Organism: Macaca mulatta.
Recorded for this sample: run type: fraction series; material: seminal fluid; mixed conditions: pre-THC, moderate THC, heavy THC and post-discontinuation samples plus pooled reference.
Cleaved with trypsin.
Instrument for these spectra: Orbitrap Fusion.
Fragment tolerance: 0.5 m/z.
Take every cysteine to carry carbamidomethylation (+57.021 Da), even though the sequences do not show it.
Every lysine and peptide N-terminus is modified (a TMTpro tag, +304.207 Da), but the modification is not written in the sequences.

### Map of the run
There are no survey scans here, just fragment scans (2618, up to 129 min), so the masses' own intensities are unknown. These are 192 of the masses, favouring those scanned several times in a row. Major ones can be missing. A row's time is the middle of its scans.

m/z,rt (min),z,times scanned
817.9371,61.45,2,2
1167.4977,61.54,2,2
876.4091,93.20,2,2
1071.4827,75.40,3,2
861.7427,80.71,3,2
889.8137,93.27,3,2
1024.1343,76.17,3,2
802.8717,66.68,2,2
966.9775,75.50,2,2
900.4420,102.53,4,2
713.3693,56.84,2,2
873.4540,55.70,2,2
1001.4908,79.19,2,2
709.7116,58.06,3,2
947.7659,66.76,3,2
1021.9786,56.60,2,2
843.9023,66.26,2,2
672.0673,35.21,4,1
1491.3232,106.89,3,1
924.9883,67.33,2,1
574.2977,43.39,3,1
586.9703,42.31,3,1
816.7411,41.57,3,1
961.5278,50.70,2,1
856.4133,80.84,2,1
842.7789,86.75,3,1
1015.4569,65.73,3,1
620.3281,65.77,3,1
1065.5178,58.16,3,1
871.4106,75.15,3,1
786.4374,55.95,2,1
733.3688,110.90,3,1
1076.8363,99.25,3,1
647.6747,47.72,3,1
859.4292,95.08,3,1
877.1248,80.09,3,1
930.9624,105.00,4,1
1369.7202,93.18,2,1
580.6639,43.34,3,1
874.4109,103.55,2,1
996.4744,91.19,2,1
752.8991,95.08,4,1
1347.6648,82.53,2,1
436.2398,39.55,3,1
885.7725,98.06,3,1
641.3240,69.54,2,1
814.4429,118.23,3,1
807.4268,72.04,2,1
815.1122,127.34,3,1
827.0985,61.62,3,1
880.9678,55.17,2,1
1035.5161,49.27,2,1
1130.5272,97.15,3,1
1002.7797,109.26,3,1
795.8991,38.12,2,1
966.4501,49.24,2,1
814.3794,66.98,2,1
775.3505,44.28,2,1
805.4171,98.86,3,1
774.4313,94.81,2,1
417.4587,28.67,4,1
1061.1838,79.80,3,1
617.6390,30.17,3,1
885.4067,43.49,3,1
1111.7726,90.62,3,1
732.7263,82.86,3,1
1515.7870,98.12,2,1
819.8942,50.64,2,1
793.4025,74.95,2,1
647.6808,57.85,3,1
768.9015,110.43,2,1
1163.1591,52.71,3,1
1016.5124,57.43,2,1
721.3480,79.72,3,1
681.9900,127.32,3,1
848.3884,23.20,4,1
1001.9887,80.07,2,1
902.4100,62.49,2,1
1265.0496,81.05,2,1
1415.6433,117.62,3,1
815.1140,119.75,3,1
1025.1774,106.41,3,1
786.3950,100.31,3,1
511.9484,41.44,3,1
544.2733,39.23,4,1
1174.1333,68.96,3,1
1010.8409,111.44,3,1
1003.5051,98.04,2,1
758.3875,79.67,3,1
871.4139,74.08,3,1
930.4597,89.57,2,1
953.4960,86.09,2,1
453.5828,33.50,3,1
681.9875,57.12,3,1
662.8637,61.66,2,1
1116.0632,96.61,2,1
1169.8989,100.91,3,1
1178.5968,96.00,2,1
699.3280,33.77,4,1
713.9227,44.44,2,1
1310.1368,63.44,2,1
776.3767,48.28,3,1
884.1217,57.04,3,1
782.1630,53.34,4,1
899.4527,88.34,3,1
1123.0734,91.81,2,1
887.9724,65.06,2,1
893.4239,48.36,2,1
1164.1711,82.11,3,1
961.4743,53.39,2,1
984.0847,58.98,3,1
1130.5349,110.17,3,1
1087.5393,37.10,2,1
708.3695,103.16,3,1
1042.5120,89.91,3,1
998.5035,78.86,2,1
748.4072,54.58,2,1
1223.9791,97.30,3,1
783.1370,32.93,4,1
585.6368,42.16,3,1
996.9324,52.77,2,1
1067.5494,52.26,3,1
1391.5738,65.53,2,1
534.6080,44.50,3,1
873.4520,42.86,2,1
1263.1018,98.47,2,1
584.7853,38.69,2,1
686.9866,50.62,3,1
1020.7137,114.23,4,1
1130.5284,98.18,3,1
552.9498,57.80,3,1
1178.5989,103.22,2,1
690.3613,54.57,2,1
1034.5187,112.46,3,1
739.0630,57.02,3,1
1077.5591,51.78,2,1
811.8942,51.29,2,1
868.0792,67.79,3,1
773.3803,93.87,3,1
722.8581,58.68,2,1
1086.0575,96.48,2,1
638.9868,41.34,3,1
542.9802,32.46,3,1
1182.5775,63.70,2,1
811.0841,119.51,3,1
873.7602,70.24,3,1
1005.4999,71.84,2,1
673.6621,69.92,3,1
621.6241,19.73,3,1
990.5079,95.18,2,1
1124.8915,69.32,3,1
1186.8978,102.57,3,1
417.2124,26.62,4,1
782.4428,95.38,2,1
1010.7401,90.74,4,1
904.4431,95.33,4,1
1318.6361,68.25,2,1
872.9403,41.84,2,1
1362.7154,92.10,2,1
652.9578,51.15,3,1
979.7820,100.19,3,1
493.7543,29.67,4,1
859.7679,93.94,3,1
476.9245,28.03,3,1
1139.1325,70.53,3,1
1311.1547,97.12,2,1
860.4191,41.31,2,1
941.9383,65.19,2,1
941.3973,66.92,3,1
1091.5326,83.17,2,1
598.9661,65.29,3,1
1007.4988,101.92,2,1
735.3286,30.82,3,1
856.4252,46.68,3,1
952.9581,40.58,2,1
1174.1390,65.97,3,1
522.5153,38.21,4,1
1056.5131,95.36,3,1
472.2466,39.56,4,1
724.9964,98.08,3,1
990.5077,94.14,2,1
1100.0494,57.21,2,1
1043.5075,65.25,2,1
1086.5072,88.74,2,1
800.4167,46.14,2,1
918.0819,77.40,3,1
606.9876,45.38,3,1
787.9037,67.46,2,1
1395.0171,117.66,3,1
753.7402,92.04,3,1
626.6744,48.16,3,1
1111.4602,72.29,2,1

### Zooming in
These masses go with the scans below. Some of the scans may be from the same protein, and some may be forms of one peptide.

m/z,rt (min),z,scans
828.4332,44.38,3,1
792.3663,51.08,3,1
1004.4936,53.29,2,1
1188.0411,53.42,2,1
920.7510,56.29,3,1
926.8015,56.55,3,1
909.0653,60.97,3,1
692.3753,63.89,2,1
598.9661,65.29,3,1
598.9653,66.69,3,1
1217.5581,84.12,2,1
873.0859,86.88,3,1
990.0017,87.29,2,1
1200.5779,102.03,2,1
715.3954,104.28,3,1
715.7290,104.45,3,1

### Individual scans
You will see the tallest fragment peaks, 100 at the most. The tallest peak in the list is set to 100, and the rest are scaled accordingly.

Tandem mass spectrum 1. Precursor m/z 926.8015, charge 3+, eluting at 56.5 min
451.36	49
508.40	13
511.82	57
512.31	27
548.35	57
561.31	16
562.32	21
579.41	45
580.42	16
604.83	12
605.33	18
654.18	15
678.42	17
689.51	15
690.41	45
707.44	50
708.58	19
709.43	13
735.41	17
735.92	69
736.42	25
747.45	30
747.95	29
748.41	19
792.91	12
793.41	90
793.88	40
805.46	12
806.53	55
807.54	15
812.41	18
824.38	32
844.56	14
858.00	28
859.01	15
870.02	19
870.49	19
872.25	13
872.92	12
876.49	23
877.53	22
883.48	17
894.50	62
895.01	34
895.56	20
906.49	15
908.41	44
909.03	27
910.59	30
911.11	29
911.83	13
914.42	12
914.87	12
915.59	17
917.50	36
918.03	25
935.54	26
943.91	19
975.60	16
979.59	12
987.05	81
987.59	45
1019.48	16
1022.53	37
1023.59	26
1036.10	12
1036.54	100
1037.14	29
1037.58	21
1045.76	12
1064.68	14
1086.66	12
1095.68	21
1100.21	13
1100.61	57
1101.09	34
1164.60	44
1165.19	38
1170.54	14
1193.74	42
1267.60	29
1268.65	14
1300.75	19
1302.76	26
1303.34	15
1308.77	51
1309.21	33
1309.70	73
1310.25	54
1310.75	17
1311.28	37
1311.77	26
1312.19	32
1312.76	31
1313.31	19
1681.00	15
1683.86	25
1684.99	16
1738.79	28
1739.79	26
Peptide: NKEDMEDDEEEVQQK, 0.99
Protein: Sodium/nucleoside cotransporter (SLC28A3, F7EYP2)
Marked peaks: 451.36 is y1; 579.41 is y2; 707.44 is y3; 806.53 is y4; 935.54 is y5; 1064.68 is y6; 1193.74 is y7; 1308.77 is y8; 1683.86 is y11; 1095.68 is b4; 548.35 is b4^2+; 678.42 is b6^2+; 735.92 is b7^2+; 793.41 is b8^2+; 858.00 is b9^2+; 987.05 is b11^2+; 1036.54 is b12^2+; 1100.61 is b13^2+; 1164.60 is b14^2+; 580.42 is y2 isotope; 708.58 is y3 isotope; 807.54 is y4 isotope; 1684.99 is y11 isotope

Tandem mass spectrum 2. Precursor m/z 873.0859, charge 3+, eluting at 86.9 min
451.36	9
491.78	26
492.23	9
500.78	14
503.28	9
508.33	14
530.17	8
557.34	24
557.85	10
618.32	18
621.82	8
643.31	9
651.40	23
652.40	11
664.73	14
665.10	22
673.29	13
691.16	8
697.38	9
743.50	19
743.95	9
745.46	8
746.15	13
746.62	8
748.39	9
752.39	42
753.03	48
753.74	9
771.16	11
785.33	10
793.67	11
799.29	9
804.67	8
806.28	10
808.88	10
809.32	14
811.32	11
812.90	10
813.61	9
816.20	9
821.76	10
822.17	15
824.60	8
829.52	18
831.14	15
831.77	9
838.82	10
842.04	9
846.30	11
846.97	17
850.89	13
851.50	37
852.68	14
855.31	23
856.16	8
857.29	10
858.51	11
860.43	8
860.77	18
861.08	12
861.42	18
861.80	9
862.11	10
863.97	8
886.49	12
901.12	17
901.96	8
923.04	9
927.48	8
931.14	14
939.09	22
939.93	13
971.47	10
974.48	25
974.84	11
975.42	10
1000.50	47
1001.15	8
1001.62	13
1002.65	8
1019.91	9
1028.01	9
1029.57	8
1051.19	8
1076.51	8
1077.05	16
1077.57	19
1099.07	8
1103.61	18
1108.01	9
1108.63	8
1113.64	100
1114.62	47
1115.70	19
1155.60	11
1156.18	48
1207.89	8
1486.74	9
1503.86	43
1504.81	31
Peptide: unidentified

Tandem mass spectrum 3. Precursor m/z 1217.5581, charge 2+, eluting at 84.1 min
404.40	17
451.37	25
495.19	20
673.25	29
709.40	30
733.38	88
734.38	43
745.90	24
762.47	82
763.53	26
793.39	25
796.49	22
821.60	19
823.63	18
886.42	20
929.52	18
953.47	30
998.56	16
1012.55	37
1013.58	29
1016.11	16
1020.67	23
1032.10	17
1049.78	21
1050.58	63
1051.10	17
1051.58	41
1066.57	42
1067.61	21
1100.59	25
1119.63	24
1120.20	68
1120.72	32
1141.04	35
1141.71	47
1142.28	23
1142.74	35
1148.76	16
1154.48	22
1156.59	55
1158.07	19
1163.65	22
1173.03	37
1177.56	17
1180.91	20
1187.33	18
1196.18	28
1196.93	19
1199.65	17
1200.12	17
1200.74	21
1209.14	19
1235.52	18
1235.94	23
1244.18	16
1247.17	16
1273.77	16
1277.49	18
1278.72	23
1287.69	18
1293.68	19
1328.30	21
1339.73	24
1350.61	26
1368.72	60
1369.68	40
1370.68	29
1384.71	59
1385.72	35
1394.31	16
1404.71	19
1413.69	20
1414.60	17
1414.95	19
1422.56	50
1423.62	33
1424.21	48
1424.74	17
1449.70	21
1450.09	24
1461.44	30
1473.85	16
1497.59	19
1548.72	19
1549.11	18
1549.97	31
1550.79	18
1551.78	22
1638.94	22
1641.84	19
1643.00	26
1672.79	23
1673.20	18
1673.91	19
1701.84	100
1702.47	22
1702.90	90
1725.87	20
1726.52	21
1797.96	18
Peptide: VSFASTDEQDAMDGELVCR, 0.90
Protein: Exportin 7 (XPO7, F6RT93)
Marked peaks: 733.38 is y6; 1050.58 is y9; 1293.68 is y11; 1422.56 is y12; 1725.87 is y15; 1016.11 is y18^2+; 404.40 is b1; 709.40 is b4; 796.49 is b5; 1012.55 is b7; 1141.71 is b8; 1384.71 is b10; 1701.84 is b13; 734.38 is y6 isotope; 1013.58 is b7 isotope; 1385.72 is b10 isotope; 1423.62 is y12 isotope

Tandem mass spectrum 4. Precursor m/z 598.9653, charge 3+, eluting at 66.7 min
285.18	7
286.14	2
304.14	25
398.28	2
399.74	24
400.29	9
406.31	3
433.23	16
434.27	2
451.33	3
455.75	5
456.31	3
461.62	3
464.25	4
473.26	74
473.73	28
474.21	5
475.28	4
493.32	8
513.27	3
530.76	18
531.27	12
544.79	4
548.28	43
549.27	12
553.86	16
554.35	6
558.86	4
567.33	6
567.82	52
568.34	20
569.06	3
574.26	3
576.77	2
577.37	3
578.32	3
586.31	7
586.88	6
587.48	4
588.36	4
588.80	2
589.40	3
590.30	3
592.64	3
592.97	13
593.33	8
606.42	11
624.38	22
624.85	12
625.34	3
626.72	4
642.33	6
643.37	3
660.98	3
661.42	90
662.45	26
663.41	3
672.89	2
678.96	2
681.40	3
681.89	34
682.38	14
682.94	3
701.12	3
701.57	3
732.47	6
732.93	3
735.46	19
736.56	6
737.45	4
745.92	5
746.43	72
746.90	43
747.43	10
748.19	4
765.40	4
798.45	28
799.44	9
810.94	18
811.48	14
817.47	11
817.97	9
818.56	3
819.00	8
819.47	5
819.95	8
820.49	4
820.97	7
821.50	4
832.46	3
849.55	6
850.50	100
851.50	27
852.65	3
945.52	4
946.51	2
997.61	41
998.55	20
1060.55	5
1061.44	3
Peptide: TSLEDFHLDEER, 0.99
Protein: Serpin family F member 1 (SERPINF1, F6ZGR2)
Marked peaks: 304.14 is y2; 433.23 is y3; 548.28 is y4; 661.42 is y5; 798.45 is y6; 399.74 is y6^2+; 945.52 is y7; 473.26 is y7^2+; 1060.55 is y8; 530.76 is y8^2+; 406.31 is b1; 493.32 is b2; 606.42 is b3; 735.46 is b4; 850.50 is b5; 997.61 is b6; 567.82 is b7^2+; 624.38 is b8^2+; 681.89 is b9^2+; 746.43 is b10^2+; 810.94 is b11^2+; 832.46 is b5-H2O; 592.97 is precursor-H2O^3+; 434.27 is y3 isotope; 549.27 is y4 isotope; 662.45 is y5 isotope; 736.56 is b4 isotope; 799.44 is y6 isotope; 851.50 is b5 isotope; 946.51 is y7 isotope; 998.55 is b6 isotope; 1061.44 is y8 isotope

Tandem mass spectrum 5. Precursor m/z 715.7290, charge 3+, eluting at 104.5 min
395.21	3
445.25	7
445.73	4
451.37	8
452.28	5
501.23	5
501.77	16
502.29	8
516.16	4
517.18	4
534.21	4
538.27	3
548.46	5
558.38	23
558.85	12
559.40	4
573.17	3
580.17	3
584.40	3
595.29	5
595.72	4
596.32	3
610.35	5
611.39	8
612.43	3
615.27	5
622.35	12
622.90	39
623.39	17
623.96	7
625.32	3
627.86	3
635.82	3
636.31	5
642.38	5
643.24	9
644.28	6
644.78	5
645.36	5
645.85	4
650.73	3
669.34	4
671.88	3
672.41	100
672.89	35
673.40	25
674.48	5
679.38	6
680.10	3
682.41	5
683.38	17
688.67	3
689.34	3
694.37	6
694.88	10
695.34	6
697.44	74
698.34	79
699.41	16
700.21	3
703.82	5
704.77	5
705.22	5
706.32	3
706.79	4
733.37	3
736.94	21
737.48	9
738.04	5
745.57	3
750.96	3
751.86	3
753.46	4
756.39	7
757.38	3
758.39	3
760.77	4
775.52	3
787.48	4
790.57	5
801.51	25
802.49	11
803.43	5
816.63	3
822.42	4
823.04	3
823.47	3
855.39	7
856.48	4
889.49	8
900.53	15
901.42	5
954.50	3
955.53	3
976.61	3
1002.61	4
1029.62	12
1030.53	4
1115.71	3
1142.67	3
Peptide: EGEAVVLLEVEPDLTAR picked at isotope +1, 0.85
Protein: Syndecan (SDC1, A0A5F7ZE20)
Marked peaks: 672.41 is y6; 801.51 is y7; 900.53 is y8; 1029.62 is y9; 1142.67 is y10; 790.57 is b5; 889.49 is b6; 1002.61 is b7; 1115.71 is b8; 622.90 is b9^2+; 672.89 is b10^2+; 736.94 is b11^2+; 558.38 is b8^2+ or y5-NH3; 802.49 is y7 isotope; 901.42 is y8 isotope; 1030.53 is y9 isotope

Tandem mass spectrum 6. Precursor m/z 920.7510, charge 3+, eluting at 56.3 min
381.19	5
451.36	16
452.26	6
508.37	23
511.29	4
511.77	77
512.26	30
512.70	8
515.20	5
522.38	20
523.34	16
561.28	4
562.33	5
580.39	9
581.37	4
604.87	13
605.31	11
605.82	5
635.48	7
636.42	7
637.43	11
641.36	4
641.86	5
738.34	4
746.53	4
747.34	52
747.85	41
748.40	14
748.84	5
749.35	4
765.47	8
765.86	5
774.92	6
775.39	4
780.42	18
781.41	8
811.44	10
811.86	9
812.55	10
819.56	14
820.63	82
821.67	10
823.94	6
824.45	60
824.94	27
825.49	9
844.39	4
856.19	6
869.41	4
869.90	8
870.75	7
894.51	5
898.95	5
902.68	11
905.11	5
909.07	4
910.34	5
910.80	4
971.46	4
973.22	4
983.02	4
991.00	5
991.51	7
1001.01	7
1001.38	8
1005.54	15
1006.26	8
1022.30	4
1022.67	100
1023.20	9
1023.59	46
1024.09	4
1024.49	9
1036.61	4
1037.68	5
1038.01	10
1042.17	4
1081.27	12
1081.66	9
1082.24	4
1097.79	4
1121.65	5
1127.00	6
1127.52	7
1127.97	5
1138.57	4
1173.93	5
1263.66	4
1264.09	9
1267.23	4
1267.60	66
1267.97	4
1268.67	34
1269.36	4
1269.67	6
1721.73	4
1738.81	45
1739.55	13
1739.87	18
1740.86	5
Peptide: DCTVNEDEPDCVPCQEGK, 0.99
Protein: a variant or close relative of Tumor necrosis factor receptor superfamily member 6 (FAS, Q9BDP2)
Marked peaks: 451.36 is y1; 508.37 is y2; 637.43 is y3; 765.47 is y4; 1022.67 is y6; 511.77 is y6^2+; 1121.65 is y7; 641.36 is y8^2+; 747.34 is y10^2+; 869.41 is y12^2+; 991.00 is y14^2+; 580.39 is b2; 780.42 is b4; 894.51 is b5; 1138.57 is b7; 1267.60 is b8; 820.63 is b11^2+; 1738.81 is b12; 1127.00 is b16^2+; 1263.66 is y8-H2O; 562.33 is b2-H2O; 811.44 is b11-H2O^2+; 1721.73 is b12-NH3; 1005.54 is b6-H2O or y6-NH3; 452.26 is y1 isotope; 581.37 is b2 isotope; 781.41 is b4 isotope

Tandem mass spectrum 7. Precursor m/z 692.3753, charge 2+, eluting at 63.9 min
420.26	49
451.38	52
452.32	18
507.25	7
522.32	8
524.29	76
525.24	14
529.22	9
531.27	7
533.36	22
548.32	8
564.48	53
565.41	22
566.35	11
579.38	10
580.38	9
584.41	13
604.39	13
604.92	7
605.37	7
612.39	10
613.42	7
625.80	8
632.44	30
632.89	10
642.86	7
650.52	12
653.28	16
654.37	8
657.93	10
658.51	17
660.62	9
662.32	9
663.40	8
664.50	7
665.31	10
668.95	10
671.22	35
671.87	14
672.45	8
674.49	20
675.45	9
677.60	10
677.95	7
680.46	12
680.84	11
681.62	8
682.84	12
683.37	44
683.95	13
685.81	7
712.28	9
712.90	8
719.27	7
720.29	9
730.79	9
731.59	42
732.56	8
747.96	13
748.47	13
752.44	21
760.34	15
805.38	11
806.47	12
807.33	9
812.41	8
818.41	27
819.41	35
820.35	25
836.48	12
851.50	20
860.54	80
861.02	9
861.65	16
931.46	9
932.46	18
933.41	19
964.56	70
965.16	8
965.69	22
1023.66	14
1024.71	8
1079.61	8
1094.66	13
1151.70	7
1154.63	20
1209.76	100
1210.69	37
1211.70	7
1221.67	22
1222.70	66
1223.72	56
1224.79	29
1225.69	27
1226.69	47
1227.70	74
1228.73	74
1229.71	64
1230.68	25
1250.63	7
Peptide: DIVVEYADR, 0.99
Protein: Group XIIA secretory phospholipase A2 (CFI, F7HTT9)
Marked peaks: 524.29 is y4; 653.28 is y5; 752.44 is y6; 851.50 is y7; 964.56 is y8; 420.26 is b1; 533.36 is b2; 632.44 is b3; 731.59 is b4; 860.54 is b5; 1023.66 is b6; 1094.66 is b7; 1209.76 is b8; 507.25 is y4-NH3; 604.39 is a3; 683.37 is precursor-H2O^2+; 525.24 is y4 isotope; 654.37 is y5 isotope; 732.56 is b4 isotope; 1024.71 is b6 isotope; 1210.69 is b8 isotope

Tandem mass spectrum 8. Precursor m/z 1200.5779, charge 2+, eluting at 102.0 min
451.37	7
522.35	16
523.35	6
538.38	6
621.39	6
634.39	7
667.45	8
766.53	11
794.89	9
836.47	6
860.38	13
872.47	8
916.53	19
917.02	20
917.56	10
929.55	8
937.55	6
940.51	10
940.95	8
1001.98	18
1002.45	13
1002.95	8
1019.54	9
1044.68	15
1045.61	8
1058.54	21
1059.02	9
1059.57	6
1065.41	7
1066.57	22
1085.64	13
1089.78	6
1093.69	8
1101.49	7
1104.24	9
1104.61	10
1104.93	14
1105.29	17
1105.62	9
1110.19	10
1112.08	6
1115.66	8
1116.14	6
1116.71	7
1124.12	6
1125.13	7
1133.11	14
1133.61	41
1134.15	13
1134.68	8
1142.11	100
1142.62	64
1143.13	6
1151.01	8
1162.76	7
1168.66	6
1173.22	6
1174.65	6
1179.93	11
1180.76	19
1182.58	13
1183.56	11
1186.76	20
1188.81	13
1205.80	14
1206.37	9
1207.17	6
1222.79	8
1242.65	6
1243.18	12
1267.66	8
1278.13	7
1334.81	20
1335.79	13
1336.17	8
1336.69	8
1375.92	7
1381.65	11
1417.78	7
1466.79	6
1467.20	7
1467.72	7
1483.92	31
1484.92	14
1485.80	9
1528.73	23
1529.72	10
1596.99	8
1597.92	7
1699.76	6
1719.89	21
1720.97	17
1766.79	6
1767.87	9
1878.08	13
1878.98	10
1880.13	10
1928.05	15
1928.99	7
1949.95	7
Peptide: DITSDTENSNFGNEVQNLV, 0.99
Protein: Tumor necrosis factor receptor superfamily member 6 (FAS, Q9BDP2)
Marked peaks: 872.47 is y8; 1019.54 is y9; 1133.61 is y10; 1334.81 is y12; 1766.79 is y16; 634.39 is b3; 836.47 is b5; 937.55 is b6; 1066.57 is b7; 1180.76 is b8; 1267.66 is b9; 1381.65 is b10; 1528.73 is b11; 1699.76 is b13; 1928.05 is b15; 1002.45 is y9-NH3; 1115.66 is y10-H2O; 1162.76 is b8-H2O; 1335.79 is y12 isotope; 1529.72 is b11 isotope; 1928.99 is b15 isotope

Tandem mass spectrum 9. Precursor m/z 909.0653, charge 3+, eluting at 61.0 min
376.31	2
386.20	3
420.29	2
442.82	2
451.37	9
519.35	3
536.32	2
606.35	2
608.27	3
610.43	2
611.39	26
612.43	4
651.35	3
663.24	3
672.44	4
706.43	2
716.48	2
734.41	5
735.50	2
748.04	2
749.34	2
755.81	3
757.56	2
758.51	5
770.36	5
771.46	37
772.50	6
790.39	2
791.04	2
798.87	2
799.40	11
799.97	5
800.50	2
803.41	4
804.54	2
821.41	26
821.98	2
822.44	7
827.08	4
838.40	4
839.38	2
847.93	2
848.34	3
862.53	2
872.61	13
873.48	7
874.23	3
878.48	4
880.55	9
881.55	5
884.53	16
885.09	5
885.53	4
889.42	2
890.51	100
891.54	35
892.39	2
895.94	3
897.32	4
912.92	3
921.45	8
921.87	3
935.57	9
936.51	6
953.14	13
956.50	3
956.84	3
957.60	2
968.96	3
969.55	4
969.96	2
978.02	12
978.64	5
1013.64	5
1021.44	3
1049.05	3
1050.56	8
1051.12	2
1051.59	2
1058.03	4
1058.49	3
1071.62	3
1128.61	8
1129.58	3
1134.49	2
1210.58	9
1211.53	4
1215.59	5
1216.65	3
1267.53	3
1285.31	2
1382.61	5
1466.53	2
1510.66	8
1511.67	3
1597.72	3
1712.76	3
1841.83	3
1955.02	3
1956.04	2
Peptide: ACDGINDCGDQSDELCCK, 0.99
Protein: Group XIIA secretory phospholipase A2 (CFI, F7HTT9)
Marked peaks: 451.37 is y1; 611.39 is y2; 771.46 is y3; 884.53 is y4; 442.82 is y4^2+; 1013.64 is y5; 1128.61 is y6; 1215.59 is y7; 672.44 is y8^2+; 758.51 is y10^2+; 838.40 is y11^2+; 895.94 is y12^2+; 953.14 is y13^2+; 376.31 is b1; 536.32 is b2; 651.35 is b3; 821.41 is b5; 935.57 is b6; 1050.56 is b7; 1210.58 is b8; 1267.53 is b9; 1382.61 is b10; 1510.66 is b11; 1597.72 is b12; 799.40 is b12^2+; 1712.76 is b13; 1841.83 is b14; 921.45 is b14^2+; 1955.02 is b15; 978.02 is b15^2+; 1058.03 is b16^2+; 790.39 is b12-H2O^2+; 968.96 is b15-H2O^2+; 612.43 is y2 isotope; 772.50 is y3 isotope; 936.51 is b6 isotope; 1129.58 is y6 isotope; 1211.53 is b8 isotope; 1216.65 is y7 isotope; 1511.67 is b11 isotope; 1956.04 is b15 isotope

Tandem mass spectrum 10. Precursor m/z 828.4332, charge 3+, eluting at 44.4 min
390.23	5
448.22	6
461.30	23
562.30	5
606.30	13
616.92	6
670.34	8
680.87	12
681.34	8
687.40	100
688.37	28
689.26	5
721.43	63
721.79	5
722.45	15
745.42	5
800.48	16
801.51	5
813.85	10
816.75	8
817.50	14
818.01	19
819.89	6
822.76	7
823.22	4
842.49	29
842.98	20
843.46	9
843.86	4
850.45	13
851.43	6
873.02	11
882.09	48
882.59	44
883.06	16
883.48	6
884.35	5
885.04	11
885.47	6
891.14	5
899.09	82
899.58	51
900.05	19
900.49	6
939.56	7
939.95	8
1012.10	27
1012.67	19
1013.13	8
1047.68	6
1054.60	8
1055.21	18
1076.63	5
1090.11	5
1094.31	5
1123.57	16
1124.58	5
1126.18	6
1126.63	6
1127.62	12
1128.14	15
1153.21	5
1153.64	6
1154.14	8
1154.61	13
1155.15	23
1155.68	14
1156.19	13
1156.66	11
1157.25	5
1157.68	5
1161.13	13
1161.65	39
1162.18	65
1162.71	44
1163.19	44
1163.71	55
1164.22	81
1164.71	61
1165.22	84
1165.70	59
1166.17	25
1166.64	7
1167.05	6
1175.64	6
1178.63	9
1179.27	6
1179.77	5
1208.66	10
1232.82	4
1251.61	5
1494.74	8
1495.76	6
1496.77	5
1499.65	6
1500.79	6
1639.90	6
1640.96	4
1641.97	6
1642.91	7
Peptide: ATEDEGSEQKIPEATNR, 0.99
Protein: Antithrombin-III (SERPINC1, A0N066)
Marked peaks: 390.23 is y3; 461.30 is y4; 687.40 is y6; 800.48 is y7; 1232.82 is y8; 616.92 is y8^2+; 680.87 is y9^2+; 745.42 is y10^2+; 817.50 is y12^2+; 882.09 is y13^2+; 939.56 is y14^2+; 1054.60 is y16^2+; 606.30 is b3; 721.43 is b4; 850.45 is b5; 1123.57 is b8; 562.30 is b8^2+; 1251.61 is b9; 842.49 is b10^2+; 899.09 is b11^2+; 1012.10 is b13^2+; 1047.68 is b14^2+; 1155.15 is b16^2+; 670.34 is y6-NH3; 873.02 is y13-H2O^2+; 688.37 is y6 isotope; 801.51 is y7 isotope; 851.43 is b5 isotope; 1124.58 is b8 isotope

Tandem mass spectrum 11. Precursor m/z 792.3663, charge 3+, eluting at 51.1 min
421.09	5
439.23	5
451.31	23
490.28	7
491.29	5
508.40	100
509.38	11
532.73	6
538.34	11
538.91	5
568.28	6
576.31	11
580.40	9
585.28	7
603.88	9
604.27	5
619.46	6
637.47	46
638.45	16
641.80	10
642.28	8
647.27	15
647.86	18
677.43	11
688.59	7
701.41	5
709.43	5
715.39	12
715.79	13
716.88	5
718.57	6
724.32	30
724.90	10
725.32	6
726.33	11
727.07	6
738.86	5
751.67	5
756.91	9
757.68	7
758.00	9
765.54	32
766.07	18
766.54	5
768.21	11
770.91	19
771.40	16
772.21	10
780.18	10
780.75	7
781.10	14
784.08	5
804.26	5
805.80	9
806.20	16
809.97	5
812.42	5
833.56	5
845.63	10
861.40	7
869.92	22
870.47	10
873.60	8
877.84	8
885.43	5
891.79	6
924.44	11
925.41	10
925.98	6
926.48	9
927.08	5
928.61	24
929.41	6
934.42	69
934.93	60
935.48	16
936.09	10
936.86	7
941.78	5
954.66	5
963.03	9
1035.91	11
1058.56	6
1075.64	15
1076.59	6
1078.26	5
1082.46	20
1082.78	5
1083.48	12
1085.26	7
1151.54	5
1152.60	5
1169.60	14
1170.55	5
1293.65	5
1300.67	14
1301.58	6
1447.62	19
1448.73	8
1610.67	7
Peptide: ADGESCSASMM[+15.9949]YQEGK, 0.98
Protein: Antithrombin-III (SERPINC1, A0N066)
Marked peaks: 451.31 is y1; 508.40 is y2; 637.47 is y3; 765.54 is y4; 928.61 is y5; 1075.64 is y6; 538.34 is y6^2+; 603.88 is y7^2+; 1293.65 is y8; 647.27 is y8^2+; 726.33 is y10^2+; 677.43 is b4; 924.44 is b6; 1082.46 is b8; 1169.60 is b9; 1300.67 is b10; 1447.62 is b11; 724.32 is b11^2+; 1610.67 is b12; 869.92 is b13^2+; 934.42 is b14^2+; 963.03 is b15^2+; 619.46 is y3-H2O; 1058.56 is y6-NH3; 1151.54 is b9-H2O; 576.31 is b9-H2O^2+; 715.39 is b11-H2O^2+; 806.20 is b12^2+ or y11^2+; 509.38 is y2 isotope; 638.45 is y3 isotope; 1076.59 is y6 isotope; 1170.55 is b9 isotope; 1301.58 is b10 isotope; 1448.73 is b11 isotope

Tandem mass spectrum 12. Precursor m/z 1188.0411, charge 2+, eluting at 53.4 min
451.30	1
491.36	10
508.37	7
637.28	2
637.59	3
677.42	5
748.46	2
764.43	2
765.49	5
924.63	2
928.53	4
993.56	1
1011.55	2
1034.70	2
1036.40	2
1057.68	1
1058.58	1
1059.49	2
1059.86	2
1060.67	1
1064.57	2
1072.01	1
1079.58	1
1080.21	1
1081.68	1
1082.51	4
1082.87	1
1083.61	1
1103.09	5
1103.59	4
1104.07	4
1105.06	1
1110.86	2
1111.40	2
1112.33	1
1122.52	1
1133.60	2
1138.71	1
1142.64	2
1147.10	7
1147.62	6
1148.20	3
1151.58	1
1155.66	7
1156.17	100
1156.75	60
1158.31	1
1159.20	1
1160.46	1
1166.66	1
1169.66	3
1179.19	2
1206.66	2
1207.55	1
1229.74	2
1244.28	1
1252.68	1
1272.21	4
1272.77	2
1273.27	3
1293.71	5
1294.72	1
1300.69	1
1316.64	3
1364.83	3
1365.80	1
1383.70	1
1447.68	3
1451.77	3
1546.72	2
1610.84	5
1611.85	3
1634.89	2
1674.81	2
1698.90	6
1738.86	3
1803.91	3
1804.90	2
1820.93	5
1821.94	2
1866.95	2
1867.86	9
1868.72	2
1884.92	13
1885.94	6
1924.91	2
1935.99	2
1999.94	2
The same neutral mass as scan 11, in a different charge state, but 2 min later. A modification may sit on another residue here, which would move the fragments between the two sites. Recurring here: that scan's b9, b11, b12, y2, y3, y4, y5 and y8.
Peptide: ADGESCSASM[+15.9949]MYQEGK, 0.80; or ADGESCSASMM[+15.9949]YQEGK, 0.15
Positional isomers that this scan does not fully resolve.
Protein: Antithrombin-III (SERPINC1, A0N066)
Marked peaks for the first candidate: 508.37 is y2; 637.59 is y3; 765.49 is y4; 928.53 is y5; 1059.49 is y6; 1206.66 is y7; 1293.71 is y8; 1364.83 is y9; 1451.77 is y10; 1698.90 is y12; 1884.92 is y14; 1999.94 is y15; 491.36 is b2; 677.42 is b4; 1011.55 is b7; 1082.51 is b8; 1169.66 is b9; 1316.64 is b10; 1447.68 is b11; 1610.84 is b12; 1738.86 is b13; 1867.86 is b14; 1064.57 is b8-H2O; 1207.55 is y7 isotope; 1294.72 is y8 isotope; 1365.80 is y9 isotope; 1868.72 is b14 isotope; 1885.94 is y14 isotope

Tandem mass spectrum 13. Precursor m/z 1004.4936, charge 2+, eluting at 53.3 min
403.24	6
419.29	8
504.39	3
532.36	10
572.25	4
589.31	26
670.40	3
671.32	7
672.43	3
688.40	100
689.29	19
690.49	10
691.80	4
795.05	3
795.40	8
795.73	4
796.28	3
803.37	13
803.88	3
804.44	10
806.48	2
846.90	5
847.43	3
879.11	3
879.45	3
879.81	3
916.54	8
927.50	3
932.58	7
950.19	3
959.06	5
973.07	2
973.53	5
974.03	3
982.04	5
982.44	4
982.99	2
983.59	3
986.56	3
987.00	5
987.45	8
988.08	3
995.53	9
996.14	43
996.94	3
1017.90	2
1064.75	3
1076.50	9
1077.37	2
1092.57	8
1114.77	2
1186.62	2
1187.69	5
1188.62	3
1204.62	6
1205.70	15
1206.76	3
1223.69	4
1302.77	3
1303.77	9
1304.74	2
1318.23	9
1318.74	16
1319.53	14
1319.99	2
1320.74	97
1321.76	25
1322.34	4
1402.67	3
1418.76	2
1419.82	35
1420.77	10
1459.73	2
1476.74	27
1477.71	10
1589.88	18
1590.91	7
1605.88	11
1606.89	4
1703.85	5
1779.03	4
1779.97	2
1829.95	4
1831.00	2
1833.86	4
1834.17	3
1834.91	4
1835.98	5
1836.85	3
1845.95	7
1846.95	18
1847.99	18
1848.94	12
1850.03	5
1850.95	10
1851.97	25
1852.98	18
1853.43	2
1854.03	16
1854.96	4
Peptide: NLGTNQCLDVGENNR, 0.99
Protein: Polypeptide N-acetylgalactosaminyltransferase (GALNT6, F7FDF4)
Marked peaks: 403.24 is y3; 589.31 is y5; 688.40 is y6; 803.37 is y7; 916.54 is y8; 1076.50 is y9; 1204.62 is y10; 1318.74 is y11; 1476.74 is y13; 1589.88 is y14; 419.29 is b1; 690.49 is b4; 932.58 is b6; 1092.57 is b7; 1205.70 is b8; 1320.74 is b9; 1605.88 is b12; 1833.86 is b14; 670.40 is y6-H2O; 671.32 is y6-NH3; 1186.62 is y10-H2O; 1302.77 is b9-H2O; 1303.77 is b9-NH3; 504.39 is a2; 532.36 is y4 or b2; 1419.82 is b10 or y12; 995.53 is precursor-H2O^2+; 689.29 is y6 isotope; 1077.37 is y9 isotope; 1206.76 is b8 isotope; 1304.74 is b9-NH3 isotope; 1321.76 is b9 isotope; 1477.71 is y13 isotope; 1590.91 is y14 isotope; 1606.89 is b12 isotope

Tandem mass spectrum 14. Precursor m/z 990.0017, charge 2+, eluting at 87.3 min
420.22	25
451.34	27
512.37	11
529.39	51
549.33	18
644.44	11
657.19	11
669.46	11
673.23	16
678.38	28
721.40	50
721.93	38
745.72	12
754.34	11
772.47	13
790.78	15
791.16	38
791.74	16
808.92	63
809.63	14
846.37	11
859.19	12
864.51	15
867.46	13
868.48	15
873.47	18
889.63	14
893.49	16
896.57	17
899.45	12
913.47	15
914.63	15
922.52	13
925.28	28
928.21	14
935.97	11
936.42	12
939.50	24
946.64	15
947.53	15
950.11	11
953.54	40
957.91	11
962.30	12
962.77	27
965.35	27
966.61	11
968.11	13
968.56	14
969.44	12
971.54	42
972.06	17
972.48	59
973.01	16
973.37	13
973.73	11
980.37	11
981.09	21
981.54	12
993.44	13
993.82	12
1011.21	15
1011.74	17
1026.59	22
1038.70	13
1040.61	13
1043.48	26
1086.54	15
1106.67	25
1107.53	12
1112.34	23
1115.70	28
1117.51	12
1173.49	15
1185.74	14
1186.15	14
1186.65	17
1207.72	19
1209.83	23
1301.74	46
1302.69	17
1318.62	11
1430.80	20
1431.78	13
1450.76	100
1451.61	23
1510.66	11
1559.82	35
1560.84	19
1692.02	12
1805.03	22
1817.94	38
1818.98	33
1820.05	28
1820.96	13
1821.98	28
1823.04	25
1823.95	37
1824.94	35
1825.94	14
Peptide: DEEWELTQDQLIR, 0.99
Protein: Polypeptide N-acetylgalactosaminyltransferase (GALNT6, F7FDF4)
Marked peaks: 529.39 is y4; 644.44 is y5; 772.47 is y6; 873.47 is y7; 1115.70 is y9; 1301.74 is y10; 1430.80 is y11; 1559.82 is y12; 420.22 is b1; 549.33 is b2; 678.38 is b3; 864.51 is b4; 993.44 is b5; 1106.67 is b6; 1207.72 is b7; 1450.76 is b9; 1805.03 is b12; 512.37 is y4-NH3; 968.56 is y8-H2O; 846.37 is b4-H2O; 1318.62 is b8-NH3; 981.09 is precursor-H2O^2+; 1107.53 is b6 isotope; 1302.69 is y10 isotope; 1431.78 is y11 isotope; 1451.61 is b9 isotope; 1560.84 is y12 isotope

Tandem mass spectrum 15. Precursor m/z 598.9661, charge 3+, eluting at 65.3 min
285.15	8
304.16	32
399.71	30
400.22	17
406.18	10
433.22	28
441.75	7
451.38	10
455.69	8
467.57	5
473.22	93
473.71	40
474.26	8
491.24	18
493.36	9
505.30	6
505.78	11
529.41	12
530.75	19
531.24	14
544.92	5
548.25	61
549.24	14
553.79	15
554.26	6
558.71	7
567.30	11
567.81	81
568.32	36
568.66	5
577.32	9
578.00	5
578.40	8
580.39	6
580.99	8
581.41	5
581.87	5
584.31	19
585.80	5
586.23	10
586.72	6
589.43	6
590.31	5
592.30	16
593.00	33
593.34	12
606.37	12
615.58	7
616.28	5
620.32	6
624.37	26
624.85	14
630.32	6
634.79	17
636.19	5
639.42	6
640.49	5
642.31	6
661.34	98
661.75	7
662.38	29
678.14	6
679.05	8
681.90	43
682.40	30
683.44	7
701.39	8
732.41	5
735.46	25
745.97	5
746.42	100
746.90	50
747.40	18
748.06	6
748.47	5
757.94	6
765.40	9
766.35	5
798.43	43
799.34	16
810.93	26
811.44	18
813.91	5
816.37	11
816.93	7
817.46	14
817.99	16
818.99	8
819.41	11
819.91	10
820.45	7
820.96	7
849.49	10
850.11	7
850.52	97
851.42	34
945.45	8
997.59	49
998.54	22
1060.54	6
The same precursor as scan 4. Recurring here: that scan's y4, y5, y6, y6^2+, y7, y7^2+, y8 and y8^2+.
Peptide: TSLEDFHLDEER, 0.99
Protein: Serpin family F member 1 (SERPINF1, F6ZGR2)
Marked peaks: 304.16 is y2; 433.22 is y3; 548.25 is y4; 661.34 is y5; 798.43 is y6; 399.71 is y6^2+; 945.45 is y7; 473.22 is y7^2+; 1060.54 is y8; 530.75 is y8^2+; 493.36 is b2; 606.37 is b3; 735.46 is b4; 850.52 is b5; 997.59 is b6; 567.81 is b7^2+; 624.37 is b8^2+; 681.90 is b9^2+; 746.42 is b10^2+; 810.93 is b11^2+; 593.00 is precursor-H2O^3+; 549.24 is y4 isotope; 799.34 is y6 isotope; 851.42 is b5 isotope; 998.54 is b6 isotope

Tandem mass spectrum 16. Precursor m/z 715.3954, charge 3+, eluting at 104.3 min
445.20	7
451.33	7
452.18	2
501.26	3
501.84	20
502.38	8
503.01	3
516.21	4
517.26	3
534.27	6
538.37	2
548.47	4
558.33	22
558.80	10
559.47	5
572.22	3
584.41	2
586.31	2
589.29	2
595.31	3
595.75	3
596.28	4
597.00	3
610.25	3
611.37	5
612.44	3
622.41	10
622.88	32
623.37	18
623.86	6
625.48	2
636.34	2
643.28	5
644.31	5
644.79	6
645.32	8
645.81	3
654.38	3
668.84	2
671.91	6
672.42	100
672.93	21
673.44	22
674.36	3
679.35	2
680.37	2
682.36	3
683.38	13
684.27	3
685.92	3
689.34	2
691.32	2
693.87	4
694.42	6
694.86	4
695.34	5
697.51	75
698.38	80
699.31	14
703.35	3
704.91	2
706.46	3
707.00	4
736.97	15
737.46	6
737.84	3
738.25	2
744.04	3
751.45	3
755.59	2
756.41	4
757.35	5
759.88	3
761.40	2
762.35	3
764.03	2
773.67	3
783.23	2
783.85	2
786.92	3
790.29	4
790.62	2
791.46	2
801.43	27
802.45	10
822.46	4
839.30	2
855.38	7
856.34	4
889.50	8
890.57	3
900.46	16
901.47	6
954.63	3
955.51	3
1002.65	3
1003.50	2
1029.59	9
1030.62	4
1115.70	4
Peptide: EGEAVVLLEVEPDLTAR, 0.99
Protein: Syndecan (SDC1, A0A5F7ZE20)
Marked peaks: 672.42 is y6; 801.43 is y7; 900.46 is y8; 1029.59 is y9; 691.32 is b4; 889.50 is b6; 1002.65 is b7; 501.84 is b7^2+; 1115.70 is b8; 558.80 is b8^2+; 622.88 is b9^2+; 736.97 is b11^2+; 802.45 is y7 isotope; 890.57 is b6 isotope; 901.47 is y8 isotope; 1003.50 is b7 isotope; 1030.62 is y9 isotope

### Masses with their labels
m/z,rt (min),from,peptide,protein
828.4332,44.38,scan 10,ATEDEGSEQKIPEATNR,SERPINC1
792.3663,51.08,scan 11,ADGESCSASMM[+15.9949]YQEGK,SERPINC1
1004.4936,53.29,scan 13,NLGTNQCLDVGENNR,GALNT6
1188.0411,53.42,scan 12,ADGESCSASM[+15.9949]MYQEGK (site uncertain),SERPINC1
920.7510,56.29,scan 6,DCTVNEDEPDCVPCQEGK,a variant or close relative of FAS
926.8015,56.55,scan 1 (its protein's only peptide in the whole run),NKEDMEDDEEEVQQK,SLC28A3 (rests on one peptide)
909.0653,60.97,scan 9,ACDGINDCGDQSDELCCK,CFI
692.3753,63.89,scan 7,DIVVEYADR,CFI
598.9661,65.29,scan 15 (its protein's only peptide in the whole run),TSLEDFHLDEER,SERPINF1 (rests on one peptide)
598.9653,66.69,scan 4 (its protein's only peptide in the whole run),TSLEDFHLDEER,SERPINF1 (rests on one peptide)
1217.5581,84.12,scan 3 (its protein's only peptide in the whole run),VSFASTDEQDAMDGELVCR,XPO7 (rests on one peptide)
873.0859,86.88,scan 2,not assigned,-
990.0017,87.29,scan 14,DEEWELTQDQLIR,GALNT6
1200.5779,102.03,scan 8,DITSDTENSNFGNEVQNLV,FAS
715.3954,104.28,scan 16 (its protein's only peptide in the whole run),EGEAVVLLEVEPDLTAR,SDC1 (rests on one peptide)
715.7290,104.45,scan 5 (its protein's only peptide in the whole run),EGEAVVLLEVEPDLTAR picked at isotope +1,SDC1 (rests on one peptide)

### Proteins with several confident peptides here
- Scans 6 and 8: 2 peptides of Tumor necrosis factor receptor superfamily member 6 (FAS, Q9BDP2) or of its close relatives.
- Scans 7 and 9: 2 peptides of Group XIIA secretory phospholipase A2 (CFI, F7HTT9). These scans cover residues 239-256 and 405-413 of its 630 residues.
- Scans 10, 11 and 12: 2 peptides of Antithrombin-III (SERPINC1, A0N066). These scans cover residues 62-78 and 274-289 of its 464 residues.
- Scans 13 and 14: 2 peptides of Polypeptide N-acetylgalactosaminyltransferase (GALNT6, F7FDF4). These scans cover residues 503-517 and 578-590 of its 622 residues.